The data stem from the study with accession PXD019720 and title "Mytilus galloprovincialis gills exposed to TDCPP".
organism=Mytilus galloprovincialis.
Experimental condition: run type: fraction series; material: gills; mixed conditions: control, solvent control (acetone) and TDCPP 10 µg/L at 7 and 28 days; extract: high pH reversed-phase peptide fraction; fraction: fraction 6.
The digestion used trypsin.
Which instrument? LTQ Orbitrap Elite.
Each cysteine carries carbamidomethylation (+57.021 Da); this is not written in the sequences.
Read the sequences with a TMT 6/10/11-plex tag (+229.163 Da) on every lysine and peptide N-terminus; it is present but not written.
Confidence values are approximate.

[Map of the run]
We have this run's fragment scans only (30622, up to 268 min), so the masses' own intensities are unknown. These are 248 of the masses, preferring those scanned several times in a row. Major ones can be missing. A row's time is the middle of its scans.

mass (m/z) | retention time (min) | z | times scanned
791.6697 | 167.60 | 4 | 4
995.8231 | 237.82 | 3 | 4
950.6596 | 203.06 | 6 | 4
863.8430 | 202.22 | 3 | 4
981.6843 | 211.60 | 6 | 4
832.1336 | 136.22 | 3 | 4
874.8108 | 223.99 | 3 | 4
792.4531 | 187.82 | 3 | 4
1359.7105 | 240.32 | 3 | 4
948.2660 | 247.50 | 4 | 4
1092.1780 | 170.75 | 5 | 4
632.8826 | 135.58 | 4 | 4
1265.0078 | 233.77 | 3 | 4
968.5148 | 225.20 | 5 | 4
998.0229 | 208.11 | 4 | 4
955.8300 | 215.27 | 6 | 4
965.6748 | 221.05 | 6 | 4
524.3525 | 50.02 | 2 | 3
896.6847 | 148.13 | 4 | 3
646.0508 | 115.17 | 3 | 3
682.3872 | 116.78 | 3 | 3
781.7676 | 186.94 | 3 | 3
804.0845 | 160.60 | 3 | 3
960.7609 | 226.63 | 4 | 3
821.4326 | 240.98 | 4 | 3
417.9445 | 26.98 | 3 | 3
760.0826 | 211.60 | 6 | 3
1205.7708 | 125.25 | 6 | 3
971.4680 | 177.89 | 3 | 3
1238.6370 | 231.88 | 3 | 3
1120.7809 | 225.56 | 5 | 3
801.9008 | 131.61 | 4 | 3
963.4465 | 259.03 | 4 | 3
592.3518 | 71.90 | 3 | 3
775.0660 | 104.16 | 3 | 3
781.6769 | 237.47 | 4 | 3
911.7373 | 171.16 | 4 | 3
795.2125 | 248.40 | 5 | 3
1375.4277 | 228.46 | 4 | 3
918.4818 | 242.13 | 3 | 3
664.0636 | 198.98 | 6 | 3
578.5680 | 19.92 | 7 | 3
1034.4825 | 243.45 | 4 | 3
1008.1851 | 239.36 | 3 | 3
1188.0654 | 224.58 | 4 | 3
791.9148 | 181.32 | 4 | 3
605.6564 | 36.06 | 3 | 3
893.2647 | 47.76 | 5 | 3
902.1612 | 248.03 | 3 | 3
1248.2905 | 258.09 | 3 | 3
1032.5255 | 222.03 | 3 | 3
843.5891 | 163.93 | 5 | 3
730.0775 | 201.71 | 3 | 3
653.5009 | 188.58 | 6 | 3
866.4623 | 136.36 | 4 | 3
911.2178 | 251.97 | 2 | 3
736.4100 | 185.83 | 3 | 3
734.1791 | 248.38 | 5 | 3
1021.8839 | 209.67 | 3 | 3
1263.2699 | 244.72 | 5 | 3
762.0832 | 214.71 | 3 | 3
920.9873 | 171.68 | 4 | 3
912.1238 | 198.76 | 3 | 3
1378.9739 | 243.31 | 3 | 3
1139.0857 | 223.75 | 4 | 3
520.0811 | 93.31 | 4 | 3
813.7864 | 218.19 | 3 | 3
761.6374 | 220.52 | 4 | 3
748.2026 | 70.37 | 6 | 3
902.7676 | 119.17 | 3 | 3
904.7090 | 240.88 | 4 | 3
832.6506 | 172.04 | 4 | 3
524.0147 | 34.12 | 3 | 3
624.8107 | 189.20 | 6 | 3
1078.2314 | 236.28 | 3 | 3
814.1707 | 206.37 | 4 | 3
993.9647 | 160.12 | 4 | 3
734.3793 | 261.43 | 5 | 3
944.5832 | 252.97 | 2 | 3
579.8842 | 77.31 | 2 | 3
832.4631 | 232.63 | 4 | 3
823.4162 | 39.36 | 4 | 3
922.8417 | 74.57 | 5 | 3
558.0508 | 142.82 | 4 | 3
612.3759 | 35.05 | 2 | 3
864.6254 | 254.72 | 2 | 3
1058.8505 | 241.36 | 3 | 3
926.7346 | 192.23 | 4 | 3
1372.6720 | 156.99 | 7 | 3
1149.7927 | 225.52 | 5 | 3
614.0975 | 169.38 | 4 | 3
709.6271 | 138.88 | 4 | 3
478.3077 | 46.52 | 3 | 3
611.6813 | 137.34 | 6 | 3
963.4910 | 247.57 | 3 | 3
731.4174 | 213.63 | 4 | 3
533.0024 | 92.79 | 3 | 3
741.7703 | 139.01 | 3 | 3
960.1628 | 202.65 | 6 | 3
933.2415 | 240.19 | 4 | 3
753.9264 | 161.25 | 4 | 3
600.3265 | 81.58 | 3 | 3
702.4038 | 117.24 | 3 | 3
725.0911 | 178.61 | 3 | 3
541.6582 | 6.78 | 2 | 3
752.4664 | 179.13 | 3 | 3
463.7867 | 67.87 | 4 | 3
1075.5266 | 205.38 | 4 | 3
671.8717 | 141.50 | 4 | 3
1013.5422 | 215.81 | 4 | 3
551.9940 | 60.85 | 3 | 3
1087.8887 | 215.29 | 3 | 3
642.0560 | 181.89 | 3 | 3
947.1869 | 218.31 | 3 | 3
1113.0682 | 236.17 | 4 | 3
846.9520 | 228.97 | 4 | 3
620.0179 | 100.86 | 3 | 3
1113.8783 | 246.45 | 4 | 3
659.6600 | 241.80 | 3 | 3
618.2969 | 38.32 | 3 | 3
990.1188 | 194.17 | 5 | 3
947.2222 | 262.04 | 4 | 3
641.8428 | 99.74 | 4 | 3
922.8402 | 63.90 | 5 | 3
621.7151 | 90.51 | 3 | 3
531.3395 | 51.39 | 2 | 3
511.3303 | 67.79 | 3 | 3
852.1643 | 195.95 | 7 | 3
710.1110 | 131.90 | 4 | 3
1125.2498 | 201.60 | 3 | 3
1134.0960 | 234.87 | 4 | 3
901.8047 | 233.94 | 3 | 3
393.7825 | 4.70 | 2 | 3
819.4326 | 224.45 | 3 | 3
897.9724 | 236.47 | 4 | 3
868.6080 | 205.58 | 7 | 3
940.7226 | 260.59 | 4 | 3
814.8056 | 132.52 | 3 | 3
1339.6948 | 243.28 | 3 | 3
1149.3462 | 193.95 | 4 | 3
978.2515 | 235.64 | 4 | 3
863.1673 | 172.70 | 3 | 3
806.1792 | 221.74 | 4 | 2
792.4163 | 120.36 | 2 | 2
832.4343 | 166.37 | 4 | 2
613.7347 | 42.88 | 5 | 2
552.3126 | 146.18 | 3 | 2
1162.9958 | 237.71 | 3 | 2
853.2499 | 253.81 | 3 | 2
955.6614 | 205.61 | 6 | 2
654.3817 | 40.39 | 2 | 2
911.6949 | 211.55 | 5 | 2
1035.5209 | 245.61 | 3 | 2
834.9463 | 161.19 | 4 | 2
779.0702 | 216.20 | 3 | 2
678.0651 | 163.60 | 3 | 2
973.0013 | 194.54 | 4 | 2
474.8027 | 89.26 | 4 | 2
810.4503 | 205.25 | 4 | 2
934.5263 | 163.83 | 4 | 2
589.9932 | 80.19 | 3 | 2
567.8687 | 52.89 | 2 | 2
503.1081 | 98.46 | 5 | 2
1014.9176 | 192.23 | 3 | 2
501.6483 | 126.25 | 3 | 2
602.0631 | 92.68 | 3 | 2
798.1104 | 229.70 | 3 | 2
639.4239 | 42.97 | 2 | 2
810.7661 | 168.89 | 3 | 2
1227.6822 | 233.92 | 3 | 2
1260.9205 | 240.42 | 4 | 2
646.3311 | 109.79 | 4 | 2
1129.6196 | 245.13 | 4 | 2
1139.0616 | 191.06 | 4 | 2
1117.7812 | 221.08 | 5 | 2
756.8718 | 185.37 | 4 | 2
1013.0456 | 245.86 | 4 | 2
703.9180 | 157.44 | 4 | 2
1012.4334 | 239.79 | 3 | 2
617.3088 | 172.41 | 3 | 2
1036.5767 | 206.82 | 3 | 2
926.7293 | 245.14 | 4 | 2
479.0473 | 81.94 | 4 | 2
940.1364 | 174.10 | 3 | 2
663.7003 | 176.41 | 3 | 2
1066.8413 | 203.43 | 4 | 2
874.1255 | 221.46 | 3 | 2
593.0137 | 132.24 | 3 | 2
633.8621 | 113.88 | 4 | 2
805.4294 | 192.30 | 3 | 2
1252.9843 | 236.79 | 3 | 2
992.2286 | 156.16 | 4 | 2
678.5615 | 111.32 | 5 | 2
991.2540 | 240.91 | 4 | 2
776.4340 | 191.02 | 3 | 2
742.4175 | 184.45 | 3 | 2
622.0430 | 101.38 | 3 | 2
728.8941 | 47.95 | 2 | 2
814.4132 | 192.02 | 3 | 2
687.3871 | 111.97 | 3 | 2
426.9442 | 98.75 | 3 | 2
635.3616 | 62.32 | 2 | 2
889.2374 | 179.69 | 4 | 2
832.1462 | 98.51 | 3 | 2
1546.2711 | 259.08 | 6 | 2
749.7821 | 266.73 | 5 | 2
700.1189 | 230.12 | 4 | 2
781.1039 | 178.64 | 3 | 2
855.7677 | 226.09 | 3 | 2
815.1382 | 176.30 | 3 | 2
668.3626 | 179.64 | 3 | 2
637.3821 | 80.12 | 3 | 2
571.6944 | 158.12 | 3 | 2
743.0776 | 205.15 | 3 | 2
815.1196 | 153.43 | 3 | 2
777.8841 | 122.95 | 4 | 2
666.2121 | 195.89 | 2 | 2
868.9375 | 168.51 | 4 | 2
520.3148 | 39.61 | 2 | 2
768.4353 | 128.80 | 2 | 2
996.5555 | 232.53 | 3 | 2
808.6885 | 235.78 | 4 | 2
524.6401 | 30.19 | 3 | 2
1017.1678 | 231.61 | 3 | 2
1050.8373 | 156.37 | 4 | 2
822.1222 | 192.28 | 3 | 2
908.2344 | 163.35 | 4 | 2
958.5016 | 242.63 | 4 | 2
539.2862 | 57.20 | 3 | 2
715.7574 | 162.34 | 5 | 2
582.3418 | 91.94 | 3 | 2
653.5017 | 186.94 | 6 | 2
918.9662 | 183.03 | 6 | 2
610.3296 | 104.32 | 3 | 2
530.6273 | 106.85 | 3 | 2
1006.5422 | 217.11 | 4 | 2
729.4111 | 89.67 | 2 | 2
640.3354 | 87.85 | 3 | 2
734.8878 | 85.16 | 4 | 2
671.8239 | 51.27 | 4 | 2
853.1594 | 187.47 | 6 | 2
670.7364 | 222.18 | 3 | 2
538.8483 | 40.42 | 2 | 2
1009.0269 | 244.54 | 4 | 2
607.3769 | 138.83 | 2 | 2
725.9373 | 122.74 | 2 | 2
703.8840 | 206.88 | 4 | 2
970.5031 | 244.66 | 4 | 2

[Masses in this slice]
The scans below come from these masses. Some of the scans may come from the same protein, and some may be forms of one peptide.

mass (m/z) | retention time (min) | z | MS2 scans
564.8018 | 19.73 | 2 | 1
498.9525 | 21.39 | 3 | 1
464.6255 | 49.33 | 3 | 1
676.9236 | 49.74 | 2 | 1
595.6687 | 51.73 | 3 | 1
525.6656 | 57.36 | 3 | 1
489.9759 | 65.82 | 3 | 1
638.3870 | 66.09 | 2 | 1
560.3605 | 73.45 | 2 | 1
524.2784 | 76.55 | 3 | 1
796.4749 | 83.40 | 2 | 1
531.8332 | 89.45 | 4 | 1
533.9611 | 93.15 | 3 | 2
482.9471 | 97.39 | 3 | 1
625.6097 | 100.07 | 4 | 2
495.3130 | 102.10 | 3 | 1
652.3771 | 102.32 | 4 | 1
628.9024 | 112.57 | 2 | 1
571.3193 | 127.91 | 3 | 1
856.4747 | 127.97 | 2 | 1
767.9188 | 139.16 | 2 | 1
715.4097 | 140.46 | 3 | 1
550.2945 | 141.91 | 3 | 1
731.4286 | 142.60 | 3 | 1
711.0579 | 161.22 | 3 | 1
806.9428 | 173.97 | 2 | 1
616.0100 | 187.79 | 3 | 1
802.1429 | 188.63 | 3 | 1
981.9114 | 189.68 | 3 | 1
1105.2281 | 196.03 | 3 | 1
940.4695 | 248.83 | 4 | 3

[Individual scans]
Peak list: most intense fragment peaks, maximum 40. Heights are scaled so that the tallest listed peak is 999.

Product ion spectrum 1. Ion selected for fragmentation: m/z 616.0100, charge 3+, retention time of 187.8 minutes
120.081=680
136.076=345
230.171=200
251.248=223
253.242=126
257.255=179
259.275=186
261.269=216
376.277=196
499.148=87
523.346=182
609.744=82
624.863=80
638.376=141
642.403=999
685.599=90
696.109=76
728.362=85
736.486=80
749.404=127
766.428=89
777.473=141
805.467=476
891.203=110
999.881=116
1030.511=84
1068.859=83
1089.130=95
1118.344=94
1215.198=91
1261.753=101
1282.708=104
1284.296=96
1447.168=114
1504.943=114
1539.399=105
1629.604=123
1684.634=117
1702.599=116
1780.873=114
Peak assignments: 120.08 is imm. F, 136.08 is imm. Y, 230.17 is cleaved tag, 376.28 is y1, 523.35 is y2, 638.38 is y3, 642.40 is b4, 749.40 is y4-NH3, 766.43 is y4, 777.47 is a5, 805.47 is b5
Proposed sequence: ILADYFQQDFK - 0.99
Protein: Heat shock 70kDa protein 4 (MGAL_10B001456, A0A8B6HQH7)

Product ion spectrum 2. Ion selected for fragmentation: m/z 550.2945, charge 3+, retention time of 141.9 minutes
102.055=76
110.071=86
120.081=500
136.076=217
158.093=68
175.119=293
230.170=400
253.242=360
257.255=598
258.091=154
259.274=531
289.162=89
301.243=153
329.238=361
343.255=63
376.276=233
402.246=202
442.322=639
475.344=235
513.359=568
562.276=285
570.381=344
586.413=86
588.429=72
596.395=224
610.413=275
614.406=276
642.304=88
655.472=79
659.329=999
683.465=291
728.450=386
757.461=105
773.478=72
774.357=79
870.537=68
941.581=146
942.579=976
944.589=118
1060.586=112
Peak assignments: 120.08 is imm. F, 158.09 is y1-NH3, 175.12 is y1, 230.17 is cleaved tag, 258.09 is int. PC, 289.16 is y3, 301.24 is a1, 329.24 is b1, 402.25 is y4, 442.32 is b2, 513.36 is b3, 562.28 is y5, 586.41 is a4, 596.40 is b4-H2O, 614.41 is b4, 642.30 is y6-NH3, 659.33 is y6, 728.45 is b5, 774.36 is y7
Proposed sequence: VLATNFDPCLGGR - 0.99
Protein: Heat shock 70kDa protein 4 (MGAL_10B001456, A0A8B6HQH7)

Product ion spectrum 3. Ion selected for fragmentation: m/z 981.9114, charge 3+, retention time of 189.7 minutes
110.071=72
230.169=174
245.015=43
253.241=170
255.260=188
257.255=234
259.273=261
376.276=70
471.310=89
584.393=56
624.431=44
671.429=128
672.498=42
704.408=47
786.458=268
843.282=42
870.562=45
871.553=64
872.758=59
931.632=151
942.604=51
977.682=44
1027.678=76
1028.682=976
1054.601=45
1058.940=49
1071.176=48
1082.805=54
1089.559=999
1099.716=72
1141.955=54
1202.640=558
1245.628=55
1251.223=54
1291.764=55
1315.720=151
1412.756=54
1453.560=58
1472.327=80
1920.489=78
Peak assignments: 230.17 is cleaved tag, 376.28 is y1, 471.31 is b2, 584.39 is b3, 671.43 is b4, 786.46 is b5, 871.55 is y12^2, 931.63 is y4, 1028.68 is y5, 1089.56 is b8, 1099.72 is y6, 1202.64 is b9, 1315.72 is b10
Proposed sequence: LQLSDTSDIISTLDLAPPTKK - 0.99
Protein: Cohesin complex subunit SCC1 (MGAL_10B055181, A0A8B6F6A6)

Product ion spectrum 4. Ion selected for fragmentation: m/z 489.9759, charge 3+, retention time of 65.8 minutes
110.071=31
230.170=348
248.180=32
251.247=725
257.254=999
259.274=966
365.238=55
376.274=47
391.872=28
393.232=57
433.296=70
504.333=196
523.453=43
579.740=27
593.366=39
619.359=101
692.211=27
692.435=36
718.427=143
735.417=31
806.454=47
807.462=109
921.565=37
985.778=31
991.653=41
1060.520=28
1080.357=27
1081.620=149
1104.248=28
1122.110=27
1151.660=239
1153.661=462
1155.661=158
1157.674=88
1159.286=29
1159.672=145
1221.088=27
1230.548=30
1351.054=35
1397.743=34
Peak assignments: 230.17 is cleaved tag, 365.24 is a1, 376.27 is y1, 393.23 is b1, 433.30 is y2, 504.33 is y3, 619.36 is y4, 718.43 is y5
Proposed sequence: YKVDAGK - 0.90
Protein: Heat shock 70kDa protein 4 (MGAL_10B001456, A0A8B6HQH7)

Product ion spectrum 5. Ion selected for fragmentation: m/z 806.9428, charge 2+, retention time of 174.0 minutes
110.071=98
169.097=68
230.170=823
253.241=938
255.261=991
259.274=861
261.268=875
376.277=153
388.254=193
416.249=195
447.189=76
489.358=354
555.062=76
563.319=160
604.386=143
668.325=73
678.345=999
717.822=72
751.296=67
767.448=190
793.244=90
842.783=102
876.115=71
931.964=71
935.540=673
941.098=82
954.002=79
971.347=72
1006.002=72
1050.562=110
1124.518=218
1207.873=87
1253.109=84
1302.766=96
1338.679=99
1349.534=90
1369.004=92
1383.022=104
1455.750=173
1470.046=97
Peak assignments: 230.17 is cleaved tag, 376.28 is y1, 388.25 is a1, 416.25 is b1, 447.19 is int. DPAY, 489.36 is y2, 563.32 is b2, 604.39 is y3, 678.35 is b3, 767.45 is y4, 935.54 is y6, 1050.56 is y7, 1124.52 is b7
Proposed sequence: WFDPAYDLK - 0.99
Protein: Tight junction protein 1 (MGAL_10B072246, A0A8B6EJM4)

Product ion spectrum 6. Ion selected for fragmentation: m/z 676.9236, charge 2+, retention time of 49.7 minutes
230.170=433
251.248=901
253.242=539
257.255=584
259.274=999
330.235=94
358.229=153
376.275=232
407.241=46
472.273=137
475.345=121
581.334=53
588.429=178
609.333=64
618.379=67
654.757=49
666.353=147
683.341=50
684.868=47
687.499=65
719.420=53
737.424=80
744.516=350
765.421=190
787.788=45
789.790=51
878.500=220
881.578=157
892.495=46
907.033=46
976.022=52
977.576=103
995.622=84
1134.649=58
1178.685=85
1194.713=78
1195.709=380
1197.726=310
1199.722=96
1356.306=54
Peak assignments: 230.17 is cleaved tag, 330.24 is a1, 358.23 is b1, 376.28 is y1, 407.24 is int. HGVL, 472.27 is b2, 475.35 is y2, 581.33 is a3, 588.43 is y3, 609.33 is b3, 666.35 is b4, 687.50 is y4, 737.42 is a5, 744.52 is y5, 765.42 is b5, 878.50 is b6, 881.58 is y6, 977.58 is b7, 995.62 is y7
Proposed sequence: QNHGVLVK - 0.99
Protein: Rootletin (MGAL_10B000947, A0A8B6DRF6)

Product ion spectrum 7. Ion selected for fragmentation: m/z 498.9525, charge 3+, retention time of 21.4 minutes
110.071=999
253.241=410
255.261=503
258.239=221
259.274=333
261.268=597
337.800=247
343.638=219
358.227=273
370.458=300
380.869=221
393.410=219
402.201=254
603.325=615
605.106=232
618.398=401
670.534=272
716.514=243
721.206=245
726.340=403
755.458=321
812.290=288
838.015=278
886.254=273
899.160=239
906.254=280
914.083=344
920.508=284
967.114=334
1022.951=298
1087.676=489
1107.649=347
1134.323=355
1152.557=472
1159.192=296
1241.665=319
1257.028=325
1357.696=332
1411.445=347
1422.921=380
Peak assignments: 110.07 is imm. H, 358.23 is b1, 603.33 is b4, 618.40 is y3, 755.46 is y4
Proposed sequence: QSGTHHELK - 0.98
Protein: Coiled-coil domain-containing protein 40 (MGAL_10B003440, A0A8B6EYH3)

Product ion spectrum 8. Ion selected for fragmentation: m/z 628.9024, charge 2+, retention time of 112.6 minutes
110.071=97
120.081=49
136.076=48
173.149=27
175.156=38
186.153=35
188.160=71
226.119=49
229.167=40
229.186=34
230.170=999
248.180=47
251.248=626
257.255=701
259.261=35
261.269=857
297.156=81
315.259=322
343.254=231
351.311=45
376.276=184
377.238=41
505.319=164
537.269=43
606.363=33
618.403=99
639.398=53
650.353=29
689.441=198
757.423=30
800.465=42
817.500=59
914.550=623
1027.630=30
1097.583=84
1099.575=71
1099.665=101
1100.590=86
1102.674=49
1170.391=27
Peak assignments: 230.17 is cleaved tag, 297.16 is int. PQA, 315.26 is a1, 343.25 is b1, 376.28 is y1, 505.32 is y2, 618.40 is y3, 639.40 is b4, 689.44 is y4, 800.47 is y5-NH3, 817.50 is y5, 914.55 is y6
Proposed sequence: LPQALEK - 0.99
Protein: Splicing factor 3B subunit 2 (MGAL_10B087841, A0A8B6G4L4)

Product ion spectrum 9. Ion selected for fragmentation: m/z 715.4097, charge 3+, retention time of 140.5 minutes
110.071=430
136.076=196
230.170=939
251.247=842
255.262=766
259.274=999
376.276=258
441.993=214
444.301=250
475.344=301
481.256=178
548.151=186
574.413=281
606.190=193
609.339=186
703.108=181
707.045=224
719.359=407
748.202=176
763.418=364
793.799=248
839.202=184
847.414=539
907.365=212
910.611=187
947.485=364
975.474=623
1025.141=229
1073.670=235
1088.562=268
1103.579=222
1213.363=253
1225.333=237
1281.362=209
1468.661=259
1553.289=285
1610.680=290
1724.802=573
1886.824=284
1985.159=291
Peak assignments: 230.17 is cleaved tag, 376.28 is y1, 444.30 is b2, 475.34 is y2, 574.41 is y3, 719.36 is b4, 847.41 is b5, 947.49 is a6, 975.47 is b6, 1088.56 is b7
Proposed sequence: ITCDQQLANSPLVVK - 0.99
Protein: Carbonic anhydrase (CAII, A0A0N9FGL8)

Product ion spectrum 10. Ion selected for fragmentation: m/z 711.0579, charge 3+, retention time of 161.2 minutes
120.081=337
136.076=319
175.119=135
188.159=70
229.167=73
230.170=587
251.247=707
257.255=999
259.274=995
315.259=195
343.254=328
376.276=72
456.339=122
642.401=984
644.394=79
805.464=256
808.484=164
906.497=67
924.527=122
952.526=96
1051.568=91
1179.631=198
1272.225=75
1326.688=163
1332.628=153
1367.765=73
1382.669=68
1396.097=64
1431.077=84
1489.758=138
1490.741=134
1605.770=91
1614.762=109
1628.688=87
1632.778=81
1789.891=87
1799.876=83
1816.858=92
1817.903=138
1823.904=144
Compared with scan 1, this peptide measures about 285.14 Da heavier. The peaks in common include that scan's b4 and b5. Moved by the same mass: that scan's y2 to 808.48 (y4 here), y4 to 1051.57 (y6 here).
Peak assignments: 120.08 is imm. F, 136.08 is imm. Y, 175.12 is y1, 230.17 is cleaved tag, 315.26 is a1, 343.25 is b1, 456.34 is b2, 642.40 is b4, 644.39 is y3-NH3, 805.46 is b5, 808.48 is y4, 952.53 is b6, 1051.57 is y6, 1179.63 is y7, 1326.69 is y8, 1489.76 is y9
Proposed sequence: ILADYFQQDFKER - 0.99
Protein: Heat shock 70kDa protein 4 (MGAL_10B001456, A0A8B6HQH7)

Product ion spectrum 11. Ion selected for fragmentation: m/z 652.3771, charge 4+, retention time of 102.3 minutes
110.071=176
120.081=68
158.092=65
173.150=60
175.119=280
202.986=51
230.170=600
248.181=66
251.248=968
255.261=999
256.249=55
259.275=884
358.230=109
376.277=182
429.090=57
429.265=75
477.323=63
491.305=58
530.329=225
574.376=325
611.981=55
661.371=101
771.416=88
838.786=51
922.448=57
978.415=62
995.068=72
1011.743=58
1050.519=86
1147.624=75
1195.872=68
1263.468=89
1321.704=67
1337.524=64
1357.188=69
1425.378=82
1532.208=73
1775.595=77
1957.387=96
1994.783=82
Peak assignments: 158.09 is y1-NH3, 175.12 is y1, 230.17 is cleaved tag, 358.23 is b1, 429.27 is b2, 530.33 is y4, 771.42 is b5, 1050.52 is y8
Proposed sequence: QALNDAKKQNYDLLER - 0.90
Protein: Rootletin (MGAL_10B000947, A0A8B6DRF6)

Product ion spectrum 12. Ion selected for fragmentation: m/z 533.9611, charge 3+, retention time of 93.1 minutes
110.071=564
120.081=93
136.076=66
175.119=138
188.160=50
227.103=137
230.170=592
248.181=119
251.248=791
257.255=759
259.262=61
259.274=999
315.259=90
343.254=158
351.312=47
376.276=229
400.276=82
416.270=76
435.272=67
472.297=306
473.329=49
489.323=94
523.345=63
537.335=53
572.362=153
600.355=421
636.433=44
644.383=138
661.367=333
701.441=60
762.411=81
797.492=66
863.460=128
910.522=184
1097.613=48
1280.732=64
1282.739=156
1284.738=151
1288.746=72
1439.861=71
Peak assignments: 110.07 is imm. H, 120.08 is imm. F, 175.12 is y1, 230.17 is cleaved tag, 315.26 is a1, 343.25 is b1, 435.27 is y3, 472.30 is b2, 572.36 is a3, 600.36 is b3, 661.37 is y5, 762.41 is y6, 863.46 is y7
Proposed sequence: LEQHTTPEIFR - 0.99
Protein: RNA helicase (MGAL_10B012786, A0A8B6BKC1)

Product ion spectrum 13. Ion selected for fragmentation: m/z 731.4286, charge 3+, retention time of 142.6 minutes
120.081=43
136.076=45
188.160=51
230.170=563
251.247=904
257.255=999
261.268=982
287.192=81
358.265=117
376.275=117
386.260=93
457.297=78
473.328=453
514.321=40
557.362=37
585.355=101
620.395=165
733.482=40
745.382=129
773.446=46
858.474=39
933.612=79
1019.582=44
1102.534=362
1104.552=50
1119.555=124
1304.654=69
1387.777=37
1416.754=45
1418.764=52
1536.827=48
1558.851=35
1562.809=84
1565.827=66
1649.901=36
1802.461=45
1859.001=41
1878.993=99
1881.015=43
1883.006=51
Peak assignments: 120.08 is imm. F, 230.17 is cleaved tag, 287.19 is b1, 358.27 is a2, 376.28 is y1, 386.26 is b2, 457.30 is b3, 473.33 is y2, 514.32 is b4, 557.36 is a5, 585.36 is b5, 620.40 is y3, 733.48 is y4, 745.38 is b6, 858.47 is b7, 1102.53 is b9
Proposed sequence: GVAGACLEDKLFPK - 0.99
Protein: phosphoenolpyruvate mutase (MGAL_10B037203, A0A8B6HP01)

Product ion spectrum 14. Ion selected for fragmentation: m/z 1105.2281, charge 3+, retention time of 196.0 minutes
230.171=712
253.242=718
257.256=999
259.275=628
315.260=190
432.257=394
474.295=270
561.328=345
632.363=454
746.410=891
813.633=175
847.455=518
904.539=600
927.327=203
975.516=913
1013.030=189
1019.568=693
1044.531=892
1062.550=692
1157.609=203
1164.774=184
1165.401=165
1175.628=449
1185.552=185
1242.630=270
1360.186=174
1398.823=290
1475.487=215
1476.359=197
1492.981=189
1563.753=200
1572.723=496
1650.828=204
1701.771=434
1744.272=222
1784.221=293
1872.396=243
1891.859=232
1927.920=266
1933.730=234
Peak assignments: 230.17 is cleaved tag, 315.26 is a1, 432.26 is y4, 474.30 is b2, 561.33 is b3, 632.36 is b4, 746.41 is b5, 847.46 is b6, 904.54 is y6, 975.52 is b7, 1019.57 is y7, 1044.53 is b8-H2O, 1062.55 is b8, 1157.61 is b9-H2O, 1175.63 is b9, 1572.72 is y11, 1701.77 is y12
Proposed sequence: LMSANTQSIPINIECFMDDKDVTGR - 0.99
Protein: Heat shock 70kDa protein 4 (MGAL_10B001456, A0A8B6HQH7)

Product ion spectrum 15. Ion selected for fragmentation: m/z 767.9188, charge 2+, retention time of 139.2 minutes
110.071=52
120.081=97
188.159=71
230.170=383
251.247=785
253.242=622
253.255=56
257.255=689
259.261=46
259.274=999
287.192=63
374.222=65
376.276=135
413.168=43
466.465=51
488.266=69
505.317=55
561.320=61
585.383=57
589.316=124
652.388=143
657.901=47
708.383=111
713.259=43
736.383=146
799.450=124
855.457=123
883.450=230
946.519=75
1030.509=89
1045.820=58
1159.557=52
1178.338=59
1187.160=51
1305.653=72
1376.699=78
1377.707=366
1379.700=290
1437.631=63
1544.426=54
Peak assignments: 120.08 is imm. F, 230.17 is cleaved tag, 287.19 is b1, 374.22 is b2, 376.28 is y1, 488.27 is b3, 505.32 is y2, 561.32 is a4, 589.32 is b4, 652.39 is y3, 708.38 is a5, 736.38 is b5, 799.45 is y4, 855.46 is a6, 883.45 is b6, 946.52 is y5, 1030.51 is b7, 1159.56 is b8
Proposed sequence: GSNTFFFEK - 0.99
Protein: Methyltransferase FkbM domain-containing protein (MGAL_10B003049, A0A8B6GH22)

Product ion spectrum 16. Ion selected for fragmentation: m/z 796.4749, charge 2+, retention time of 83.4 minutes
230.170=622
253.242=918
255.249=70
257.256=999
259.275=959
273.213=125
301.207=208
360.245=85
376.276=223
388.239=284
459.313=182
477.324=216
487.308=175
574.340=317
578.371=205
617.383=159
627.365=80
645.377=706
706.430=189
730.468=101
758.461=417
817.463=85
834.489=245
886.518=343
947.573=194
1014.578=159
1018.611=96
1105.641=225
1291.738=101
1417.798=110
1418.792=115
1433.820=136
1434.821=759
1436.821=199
Peak assignments: 230.17 is cleaved tag, 273.21 is a1, 301.21 is b1, 360.25 is a2, 376.28 is y1, 388.24 is b2, 459.31 is a3, 477.32 is y2, 487.31 is b3, 574.34 is b4, 578.37 is y3, 617.38 is a5, 627.37 is b5-H2O, 645.38 is b5, 706.43 is y4, 730.47 is a6, 758.46 is b6, 817.46 is y5-NH3, 834.49 is y5, 886.52 is b7, 947.57 is y6, 1014.58 is b8, 1018.61 is y7, 1105.64 is y8, 1291.74 is y10
Proposed sequence: ASVSAIQQTTK - 0.99
Protein: phosphoenolpyruvate mutase (MGAL_10B037203, A0A8B6HP01)

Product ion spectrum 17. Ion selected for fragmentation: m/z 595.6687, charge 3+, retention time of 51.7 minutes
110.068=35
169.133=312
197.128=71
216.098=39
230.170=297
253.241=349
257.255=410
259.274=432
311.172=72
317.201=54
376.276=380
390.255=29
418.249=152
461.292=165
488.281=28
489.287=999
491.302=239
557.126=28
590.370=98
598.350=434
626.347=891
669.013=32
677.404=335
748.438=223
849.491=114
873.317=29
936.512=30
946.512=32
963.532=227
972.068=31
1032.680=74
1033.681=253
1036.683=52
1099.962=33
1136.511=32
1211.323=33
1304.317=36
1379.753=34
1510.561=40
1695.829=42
Peak assignments: 169.13 is int. PV-CO, 197.13 is int. PV, 216.10 is int. NT, 230.17 is cleaved tag, 311.17 is int. PVN, 317.20 is b1, 376.28 is y1, 390.26 is a2, 418.25 is b2, 461.29 is a3, 489.29 is b3, 491.30 is y2, 590.37 is y3, 598.35 is a4, 626.35 is b4, 677.40 is y4, 748.44 is y5, 849.49 is y6, 936.51 is b7, 946.51 is y7-NH3, 963.53 is y7
Proposed sequence: STAHPVNTASVDK - 0.99
Protein: Tight junction protein 1 (MGAL_10B072246, A0A8B6EJM4)

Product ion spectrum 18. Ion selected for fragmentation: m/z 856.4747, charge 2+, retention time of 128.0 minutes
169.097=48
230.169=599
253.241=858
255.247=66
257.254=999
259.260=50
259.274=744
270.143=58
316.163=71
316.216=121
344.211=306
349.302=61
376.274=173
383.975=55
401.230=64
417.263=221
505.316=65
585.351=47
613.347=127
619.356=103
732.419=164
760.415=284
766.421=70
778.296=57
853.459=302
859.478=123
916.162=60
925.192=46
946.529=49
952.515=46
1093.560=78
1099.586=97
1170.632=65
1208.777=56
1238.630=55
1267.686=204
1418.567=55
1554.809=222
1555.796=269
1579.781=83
Peak assignments: 230.17 is cleaved tag, 270.14 is int. TPA, 316.16 is int. PAF, 316.22 is a1, 344.21 is b1, 376.27 is y1, 417.26 is a2, 505.32 is y2, 585.35 is a4, 613.35 is b4, 619.36 is y3, 732.42 is a5, 760.42 is b5, 766.42 is y4, 853.46 is y5, 859.48 is b6, 946.53 is b7, 952.52 is y6, 1099.59 is y7, 1170.63 is y8, 1267.69 is y9
Proposed sequence: NTPAFVSFNEK - 0.99
Protein: Heat shock 70kDa protein 4 (MGAL_10B001456, A0A8B6HQH7)

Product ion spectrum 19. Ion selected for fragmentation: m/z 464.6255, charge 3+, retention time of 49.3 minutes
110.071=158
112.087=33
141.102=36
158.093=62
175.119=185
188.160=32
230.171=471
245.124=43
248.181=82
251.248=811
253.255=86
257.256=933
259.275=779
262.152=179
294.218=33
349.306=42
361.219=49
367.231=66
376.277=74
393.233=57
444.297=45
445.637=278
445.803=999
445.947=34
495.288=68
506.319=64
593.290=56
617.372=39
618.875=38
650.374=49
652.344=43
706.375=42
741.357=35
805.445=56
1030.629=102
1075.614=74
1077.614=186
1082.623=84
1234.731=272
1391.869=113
Peak assignments: 112.09 is imm. R-NH3, 158.09 is y1-NH3, 175.12 is y1, 230.17 is cleaved tag, 245.12 is y2-NH3, 262.15 is y2, 294.22 is b1^2, 593.29 is y5, 706.38 is y6, 805.45 is y7, 1391.87 is p
Proposed sequence: KVLTTESR - 0.90
Protein: RNA helicase (MGAL_10B012786, A0A8B6BKC1)

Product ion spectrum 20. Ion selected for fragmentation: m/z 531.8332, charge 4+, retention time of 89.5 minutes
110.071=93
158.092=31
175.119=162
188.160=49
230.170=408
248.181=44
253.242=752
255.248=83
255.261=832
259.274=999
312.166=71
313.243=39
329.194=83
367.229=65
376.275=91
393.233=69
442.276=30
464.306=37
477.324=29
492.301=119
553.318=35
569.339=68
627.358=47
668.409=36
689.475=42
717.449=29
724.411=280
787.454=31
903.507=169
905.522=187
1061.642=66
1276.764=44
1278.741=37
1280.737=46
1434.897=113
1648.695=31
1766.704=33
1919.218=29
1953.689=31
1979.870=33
Peak assignments: 158.09 is y1-NH3, 175.12 is y1, 230.17 is cleaved tag, 312.17 is y3-NH3, 329.19 is y3, 442.28 is y4, 627.36 is y6, 724.41 is y7, 1278.74 is y10-NH3
Proposed sequence: EKIDKVPNALPGR - 0.90
Protein: BED-type domain-containing protein (MGAL_10B012368, A0A8B6C5X0)

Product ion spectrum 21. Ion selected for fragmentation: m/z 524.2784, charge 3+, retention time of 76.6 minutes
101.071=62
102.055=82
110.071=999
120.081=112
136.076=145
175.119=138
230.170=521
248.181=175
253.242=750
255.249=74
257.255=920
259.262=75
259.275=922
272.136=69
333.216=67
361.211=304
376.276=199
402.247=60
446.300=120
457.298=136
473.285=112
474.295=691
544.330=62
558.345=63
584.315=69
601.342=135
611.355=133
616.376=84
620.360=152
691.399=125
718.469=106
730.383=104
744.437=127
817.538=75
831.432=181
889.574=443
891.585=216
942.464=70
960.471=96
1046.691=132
Peak assignments: 101.07 is imm. Q, 102.06 is imm. E, 110.07 is imm. H, 175.12 is y1, 230.17 is cleaved tag, 272.14 is y2-NH3, 333.22 is a1, 361.21 is b1, 402.25 is y3, 446.30 is a2, 473.29 is y4, 474.30 is b2, 584.32 is y5-NH3, 601.34 is y5, 611.36 is b3, 730.38 is y6, 831.43 is y7, 942.46 is y8-H2O, 960.47 is y8
Proposed sequence: MLHETEQALNR - 0.99
Protein: Coiled-coil domain-containing protein 40 (MGAL_10B003440, A0A8B6EYH3)

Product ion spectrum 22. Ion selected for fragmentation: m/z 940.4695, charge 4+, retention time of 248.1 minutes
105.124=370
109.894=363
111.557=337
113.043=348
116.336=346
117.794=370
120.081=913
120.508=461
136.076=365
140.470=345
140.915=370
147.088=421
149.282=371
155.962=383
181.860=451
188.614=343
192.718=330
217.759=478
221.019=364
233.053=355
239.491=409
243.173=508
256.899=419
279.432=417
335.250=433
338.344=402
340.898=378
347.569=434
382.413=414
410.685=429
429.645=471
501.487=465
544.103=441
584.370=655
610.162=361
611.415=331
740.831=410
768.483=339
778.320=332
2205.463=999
Peak assignments: nothing assigned
Proposed sequence: not identified

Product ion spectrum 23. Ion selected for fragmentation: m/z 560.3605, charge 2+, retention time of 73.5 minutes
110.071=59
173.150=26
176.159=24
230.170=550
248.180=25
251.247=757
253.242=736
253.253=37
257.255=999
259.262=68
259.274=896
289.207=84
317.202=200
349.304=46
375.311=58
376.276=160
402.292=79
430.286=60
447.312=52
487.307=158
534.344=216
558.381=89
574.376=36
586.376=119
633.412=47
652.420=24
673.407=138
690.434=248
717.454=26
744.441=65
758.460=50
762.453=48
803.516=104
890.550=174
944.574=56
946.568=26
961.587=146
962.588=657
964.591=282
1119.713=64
Peak assignments: 230.17 is cleaved tag, 289.21 is a1, 317.20 is b1, 376.28 is y1, 402.29 is a2, 430.29 is b2, 447.31 is y2, 487.31 is b3, 534.34 is y3, 558.38 is a4, 586.38 is b4, 633.41 is y4, 673.41 is b5, 690.43 is y5, 744.44 is b6, 803.52 is y6, 1119.71 is p
Proposed sequence: SIGVSAK - 0.99
Protein: Heat shock 70kDa protein 4 (MGAL_10B001456, A0A8B6HQH7)

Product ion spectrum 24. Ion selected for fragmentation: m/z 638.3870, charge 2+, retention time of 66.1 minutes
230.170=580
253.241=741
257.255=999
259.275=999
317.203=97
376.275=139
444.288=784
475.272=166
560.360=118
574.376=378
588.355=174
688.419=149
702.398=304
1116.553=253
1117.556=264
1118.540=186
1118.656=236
Peak assignments: 230.17 is cleaved tag, 317.20 is b1, 376.28 is y1, 475.27 is b3, 560.36 is a4, 574.38 is y3, 588.36 is b4, 688.42 is y4, 702.40 is b5
Proposed sequence: STGLNPTK - 0.99
Protein: EF-hand domain-containing protein (MGAL_10B042521, A0A8B6H1T1)

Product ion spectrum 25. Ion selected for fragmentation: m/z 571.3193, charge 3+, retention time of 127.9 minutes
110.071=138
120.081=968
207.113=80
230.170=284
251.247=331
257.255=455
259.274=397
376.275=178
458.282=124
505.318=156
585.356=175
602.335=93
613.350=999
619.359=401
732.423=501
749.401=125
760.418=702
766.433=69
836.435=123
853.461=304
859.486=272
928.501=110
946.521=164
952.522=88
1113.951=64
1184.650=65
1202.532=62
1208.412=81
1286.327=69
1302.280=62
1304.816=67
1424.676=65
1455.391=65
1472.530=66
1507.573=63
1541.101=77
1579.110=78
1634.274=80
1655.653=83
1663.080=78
The same neutral mass as scan 18, in a different charge state and at about the same time. Shared peaks include scan 18's b6, b7, y1, y2, y3, y4, y5 and y6.
Peak assignments: 120.08 is imm. F, 230.17 is cleaved tag, 376.28 is y1, 505.32 is y2, 585.36 is a4, 602.34 is y3-NH3, 613.35 is b4, 619.36 is y3, 732.42 is a5, 749.40 is y4-NH3, 760.42 is b5, 766.43 is y4, 836.44 is y5-NH3, 853.46 is y5, 859.49 is b6, 928.50 is b7-H2O, 946.52 is b7, 952.52 is y6
Proposed sequence: NTPAFVSFNEK - 0.99
Protein: Heat shock 70kDa protein 4 (MGAL_10B001456, A0A8B6HQH7)

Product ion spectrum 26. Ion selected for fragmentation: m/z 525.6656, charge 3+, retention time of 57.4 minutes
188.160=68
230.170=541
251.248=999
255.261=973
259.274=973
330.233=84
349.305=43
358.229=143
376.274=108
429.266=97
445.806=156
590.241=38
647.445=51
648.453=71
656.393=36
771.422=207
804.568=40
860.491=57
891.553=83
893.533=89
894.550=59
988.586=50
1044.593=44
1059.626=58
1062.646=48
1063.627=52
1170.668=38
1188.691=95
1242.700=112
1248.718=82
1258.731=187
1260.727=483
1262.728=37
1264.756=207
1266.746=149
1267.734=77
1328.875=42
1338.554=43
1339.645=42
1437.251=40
Against scan 11, the neutral mass is about 1031.50 Da lighter. The peaks in common include that scan's b1, b2 and b5.
Peak assignments: 230.17 is cleaved tag, 330.23 is a1, 358.23 is b1, 376.27 is y1, 429.27 is b2, 656.39 is b4, 771.42 is b5, 804.57 is y3
Proposed sequence: QALNDAKK - 0.90
Protein: Rootletin (MGAL_10B000947, A0A8B6DRF6)

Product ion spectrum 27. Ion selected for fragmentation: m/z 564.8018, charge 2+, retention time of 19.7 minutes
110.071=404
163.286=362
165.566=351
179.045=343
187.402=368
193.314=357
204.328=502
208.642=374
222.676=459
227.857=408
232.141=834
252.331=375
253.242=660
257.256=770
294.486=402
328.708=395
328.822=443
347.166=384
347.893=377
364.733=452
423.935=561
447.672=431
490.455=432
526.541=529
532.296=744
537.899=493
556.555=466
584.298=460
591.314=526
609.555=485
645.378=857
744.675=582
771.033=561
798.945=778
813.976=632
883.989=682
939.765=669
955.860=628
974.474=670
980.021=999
Peak assignments: 110.07 is imm. H, 232.14 is y2, 347.17 is y3, 532.30 is b3, 645.38 is b4
Proposed sequence: TNSLHDGR - 0.55
Protein: phosphoenolpyruvate mutase (MGAL_10B037203, A0A8B6HP01), if the peptide is right

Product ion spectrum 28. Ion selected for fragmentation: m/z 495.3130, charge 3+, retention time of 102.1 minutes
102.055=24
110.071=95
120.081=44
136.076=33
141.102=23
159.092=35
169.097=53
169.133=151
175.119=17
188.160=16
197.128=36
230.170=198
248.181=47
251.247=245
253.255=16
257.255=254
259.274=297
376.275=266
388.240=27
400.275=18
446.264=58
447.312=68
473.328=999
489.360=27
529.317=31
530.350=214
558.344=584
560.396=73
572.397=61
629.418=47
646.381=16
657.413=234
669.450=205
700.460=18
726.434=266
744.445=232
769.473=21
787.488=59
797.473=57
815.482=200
Peak assignments: 141.10 is int. AP-CO, 169.10 is int. AP, 169.13 is int. PV-CO, 197.13 is int. PV, 230.17 is cleaved tag, 376.28 is y1, 388.24 is b2, 473.33 is y2, 530.35 is a4, 558.34 is b4, 572.40 is y3, 629.42 is a5, 657.41 is b5, 669.45 is y4, 726.43 is b6-H2O, 744.45 is b6, 787.49 is a7, 797.47 is b7-H2O, 815.48 is b7
Proposed sequence: GTGIVSAPVPK - 0.99
Protein: Small ribosomal subunit protein uS5 (MGAL_10B072750, A0A8B6HN22)

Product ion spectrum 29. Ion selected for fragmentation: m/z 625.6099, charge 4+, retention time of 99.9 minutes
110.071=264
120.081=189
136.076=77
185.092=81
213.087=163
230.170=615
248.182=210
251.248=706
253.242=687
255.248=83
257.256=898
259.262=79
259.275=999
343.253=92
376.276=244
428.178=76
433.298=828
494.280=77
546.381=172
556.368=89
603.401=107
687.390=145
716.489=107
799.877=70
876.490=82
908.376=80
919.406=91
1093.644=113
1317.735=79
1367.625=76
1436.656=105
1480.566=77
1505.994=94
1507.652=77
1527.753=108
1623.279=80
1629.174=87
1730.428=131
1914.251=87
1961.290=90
Peak assignments: 110.07 is imm. H, 136.08 is imm. Y, 230.17 is cleaved tag, 376.28 is y1, 428.18 is int. PDTN, 433.30 is y2, 494.28 is b2, 546.38 is y3, 876.49 is y6
Proposed sequence: YTHKNDVPIPDTNIGK - 0.90
Protein: Heat shock 70kDa protein 4 (MGAL_10B001456, A0A8B6HQH7)

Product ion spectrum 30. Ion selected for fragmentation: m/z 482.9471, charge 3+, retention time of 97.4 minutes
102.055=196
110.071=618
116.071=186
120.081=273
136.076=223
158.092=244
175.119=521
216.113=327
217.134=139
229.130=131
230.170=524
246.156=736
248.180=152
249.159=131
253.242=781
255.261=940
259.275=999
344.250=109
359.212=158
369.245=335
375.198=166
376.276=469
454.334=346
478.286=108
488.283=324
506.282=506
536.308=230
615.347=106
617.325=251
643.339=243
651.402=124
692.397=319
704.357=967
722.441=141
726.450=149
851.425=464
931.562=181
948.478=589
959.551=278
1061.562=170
Peak assignments: 102.06 is imm. E, 120.08 is imm. F, 158.09 is y1-NH3, 175.12 is y1, 229.13 is y2-NH3, 230.17 is cleaved tag, 246.16 is y2, 375.20 is y3, 488.28 is y4, 617.33 is y5, 704.36 is y6, 726.45 is b4-NH3, 851.43 is y7, 931.56 is a6, 948.48 is y8, 959.55 is b6, 1061.56 is y9
Proposed sequence: RIPFSEIEAR - 0.99
Protein: Cadherin EGF LAG seven-pass G-type receptor 1 (MGAL_10B058960, A0A8B6F1B6)

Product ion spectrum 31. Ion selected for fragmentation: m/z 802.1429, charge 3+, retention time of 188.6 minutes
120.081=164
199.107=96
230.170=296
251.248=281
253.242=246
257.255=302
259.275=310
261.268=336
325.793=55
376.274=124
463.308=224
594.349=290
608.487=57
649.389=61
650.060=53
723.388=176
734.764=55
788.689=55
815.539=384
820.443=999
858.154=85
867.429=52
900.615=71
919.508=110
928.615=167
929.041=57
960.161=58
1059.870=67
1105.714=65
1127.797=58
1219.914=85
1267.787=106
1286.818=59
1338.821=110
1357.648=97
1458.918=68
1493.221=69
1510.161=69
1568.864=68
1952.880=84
Peak assignments: 120.08 is imm. F, 230.17 is cleaved tag, 376.27 is y1, 463.31 is y2, 594.35 is y3, 723.39 is y4, 815.54 is b3, 820.44 is y5, 919.51 is y6, 928.62 is b4, 1267.79 is b7, 1338.82 is b8
Proposed sequence: KIDLPIEAFVPEMSK - 0.99
Protein: Heat shock 70kDa protein 4 (MGAL_10B001456, A0A8B6HQH7)

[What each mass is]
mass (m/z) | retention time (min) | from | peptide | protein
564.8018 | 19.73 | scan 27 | TNSLHDGR (uncertain) | phosphoenolpyruvate mutase (A0A8B6HP01), if the peptide is right
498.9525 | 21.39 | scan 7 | QSGTHHELK | Coiled-coil domain-containing protein 40 (A0A8B6EYH3)
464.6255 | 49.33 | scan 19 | KVLTTESR | RNA helicase (A0A8B6BKC1)
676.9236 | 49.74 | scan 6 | QNHGVLVK | Rootletin (A0A8B6DRF6)
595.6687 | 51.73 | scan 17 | STAHPVNTASVDK | Tight junction protein 1 (A0A8B6EJM4)
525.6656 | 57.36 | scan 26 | QALNDAKK | Rootletin (A0A8B6DRF6)
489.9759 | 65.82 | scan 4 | YKVDAGK | Heat shock 70kDa protein 4 (A0A8B6HQH7)
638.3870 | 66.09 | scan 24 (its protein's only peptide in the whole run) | STGLNPTK | EF-hand domain-containing protein (A0A8B6H1T1) (rests on one peptide)
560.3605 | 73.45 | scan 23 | SIGVSAK | Heat shock 70kDa protein 4 (A0A8B6HQH7)
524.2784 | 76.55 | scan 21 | MLHETEQALNR | Coiled-coil domain-containing protein 40 (A0A8B6EYH3)
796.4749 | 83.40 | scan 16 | ASVSAIQQTTK | phosphoenolpyruvate mutase (A0A8B6HP01)
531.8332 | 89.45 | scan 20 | EKIDKVPNALPGR | BED-type domain-containing protein (A0A8B6C5X0)
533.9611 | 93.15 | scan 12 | LEQHTTPEIFR | RNA helicase (A0A8B6BKC1)
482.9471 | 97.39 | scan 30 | RIPFSEIEAR | Cadherin EGF LAG seven-pass G-type receptor 1 (A0A8B6F1B6)
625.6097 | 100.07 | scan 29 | YTHKNDVPIPDTNIGK | Heat shock 70kDa protein 4 (A0A8B6HQH7)
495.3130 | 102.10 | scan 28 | GTGIVSAPVPK | Small ribosomal subunit protein uS5 (A0A8B6HN22)
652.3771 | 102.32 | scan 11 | QALNDAKKQNYDLLER | Rootletin (A0A8B6DRF6)
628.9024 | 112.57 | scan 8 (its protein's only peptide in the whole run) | LPQALEK | Splicing factor 3B subunit 2 (A0A8B6G4L4) (rests on one peptide)
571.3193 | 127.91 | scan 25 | NTPAFVSFNEK | Heat shock 70kDa protein 4 (A0A8B6HQH7)
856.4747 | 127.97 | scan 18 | NTPAFVSFNEK | Heat shock 70kDa protein 4 (A0A8B6HQH7)
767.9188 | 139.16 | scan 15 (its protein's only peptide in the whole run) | GSNTFFFEK | Methyltransferase FkbM domain-containing protein (A0A8B6GH22) (rests on one peptide)
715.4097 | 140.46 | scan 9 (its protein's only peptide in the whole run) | ITCDQQLANSPLVVK | CAII (rests on one peptide)
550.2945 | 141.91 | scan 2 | VLATNFDPCLGGR | Heat shock 70kDa protein 4 (A0A8B6HQH7)
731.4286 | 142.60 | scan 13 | GVAGACLEDKLFPK | phosphoenolpyruvate mutase (A0A8B6HP01)
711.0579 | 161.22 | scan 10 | ILADYFQQDFKER | Heat shock 70kDa protein 4 (A0A8B6HQH7)
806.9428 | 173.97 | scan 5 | WFDPAYDLK | Tight junction protein 1 (A0A8B6EJM4)
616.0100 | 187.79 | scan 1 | ILADYFQQDFK | Heat shock 70kDa protein 4 (A0A8B6HQH7)
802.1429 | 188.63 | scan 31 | KIDLPIEAFVPEMSK | Heat shock 70kDa protein 4 (A0A8B6HQH7)
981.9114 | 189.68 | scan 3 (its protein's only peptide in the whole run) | LQLSDTSDIISTLDLAPPTKK | Cohesin complex subunit SCC1 (A0A8B6F6A6) (rests on one peptide)
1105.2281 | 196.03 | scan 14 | LMSANTQSIPINIECFMDDKDVTGR | Heat shock 70kDa protein 4 (A0A8B6HQH7)
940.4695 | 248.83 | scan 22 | unknown | -

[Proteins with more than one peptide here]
- Scans 1, 2, 4, 10, 14, 18, 23, 25, 29 and 31: 9 peptides of Heat shock 70kDa protein 4 (MGAL_10B001456, A0A8B6HQH7). These scans cover residues 33-43, 46-52, 223-235, 240-259, 277-301, 446-461 and 586-600 of its 652 residues.
- Scans 5 and 17: 2 peptides of Tight junction protein 1 (MGAL_10B072246, A0A8B6EJM4). These scans cover residues 391-399 and 479-491 of its 877 residues.
- Scans 6, 11 and 26: 3 peptides of Rootletin (MGAL_10B000947, A0A8B6DRF6). These scans cover residues 104-119 and 143-150 of its 210 residues.
- Scans 7 and 21: 2 peptides of Coiled-coil domain-containing protein 40 (MGAL_10B003440, A0A8B6EYH3). These scans cover residues 119-129 and 380-388 of its 671 residues.
- Scans 12 and 19: 2 peptides of RNA helicase (MGAL_10B012786, A0A8B6BKC1). These scans cover residues 515-525 and 743-750 of its 2047 residues.
- Scans 13 and 16: 2 peptides of phosphoenolpyruvate mutase (MGAL_10B037203, A0A8B6HP01). These scans cover residues 141-154 and 278-288 of its 329 residues. Scan 27 may belong here too.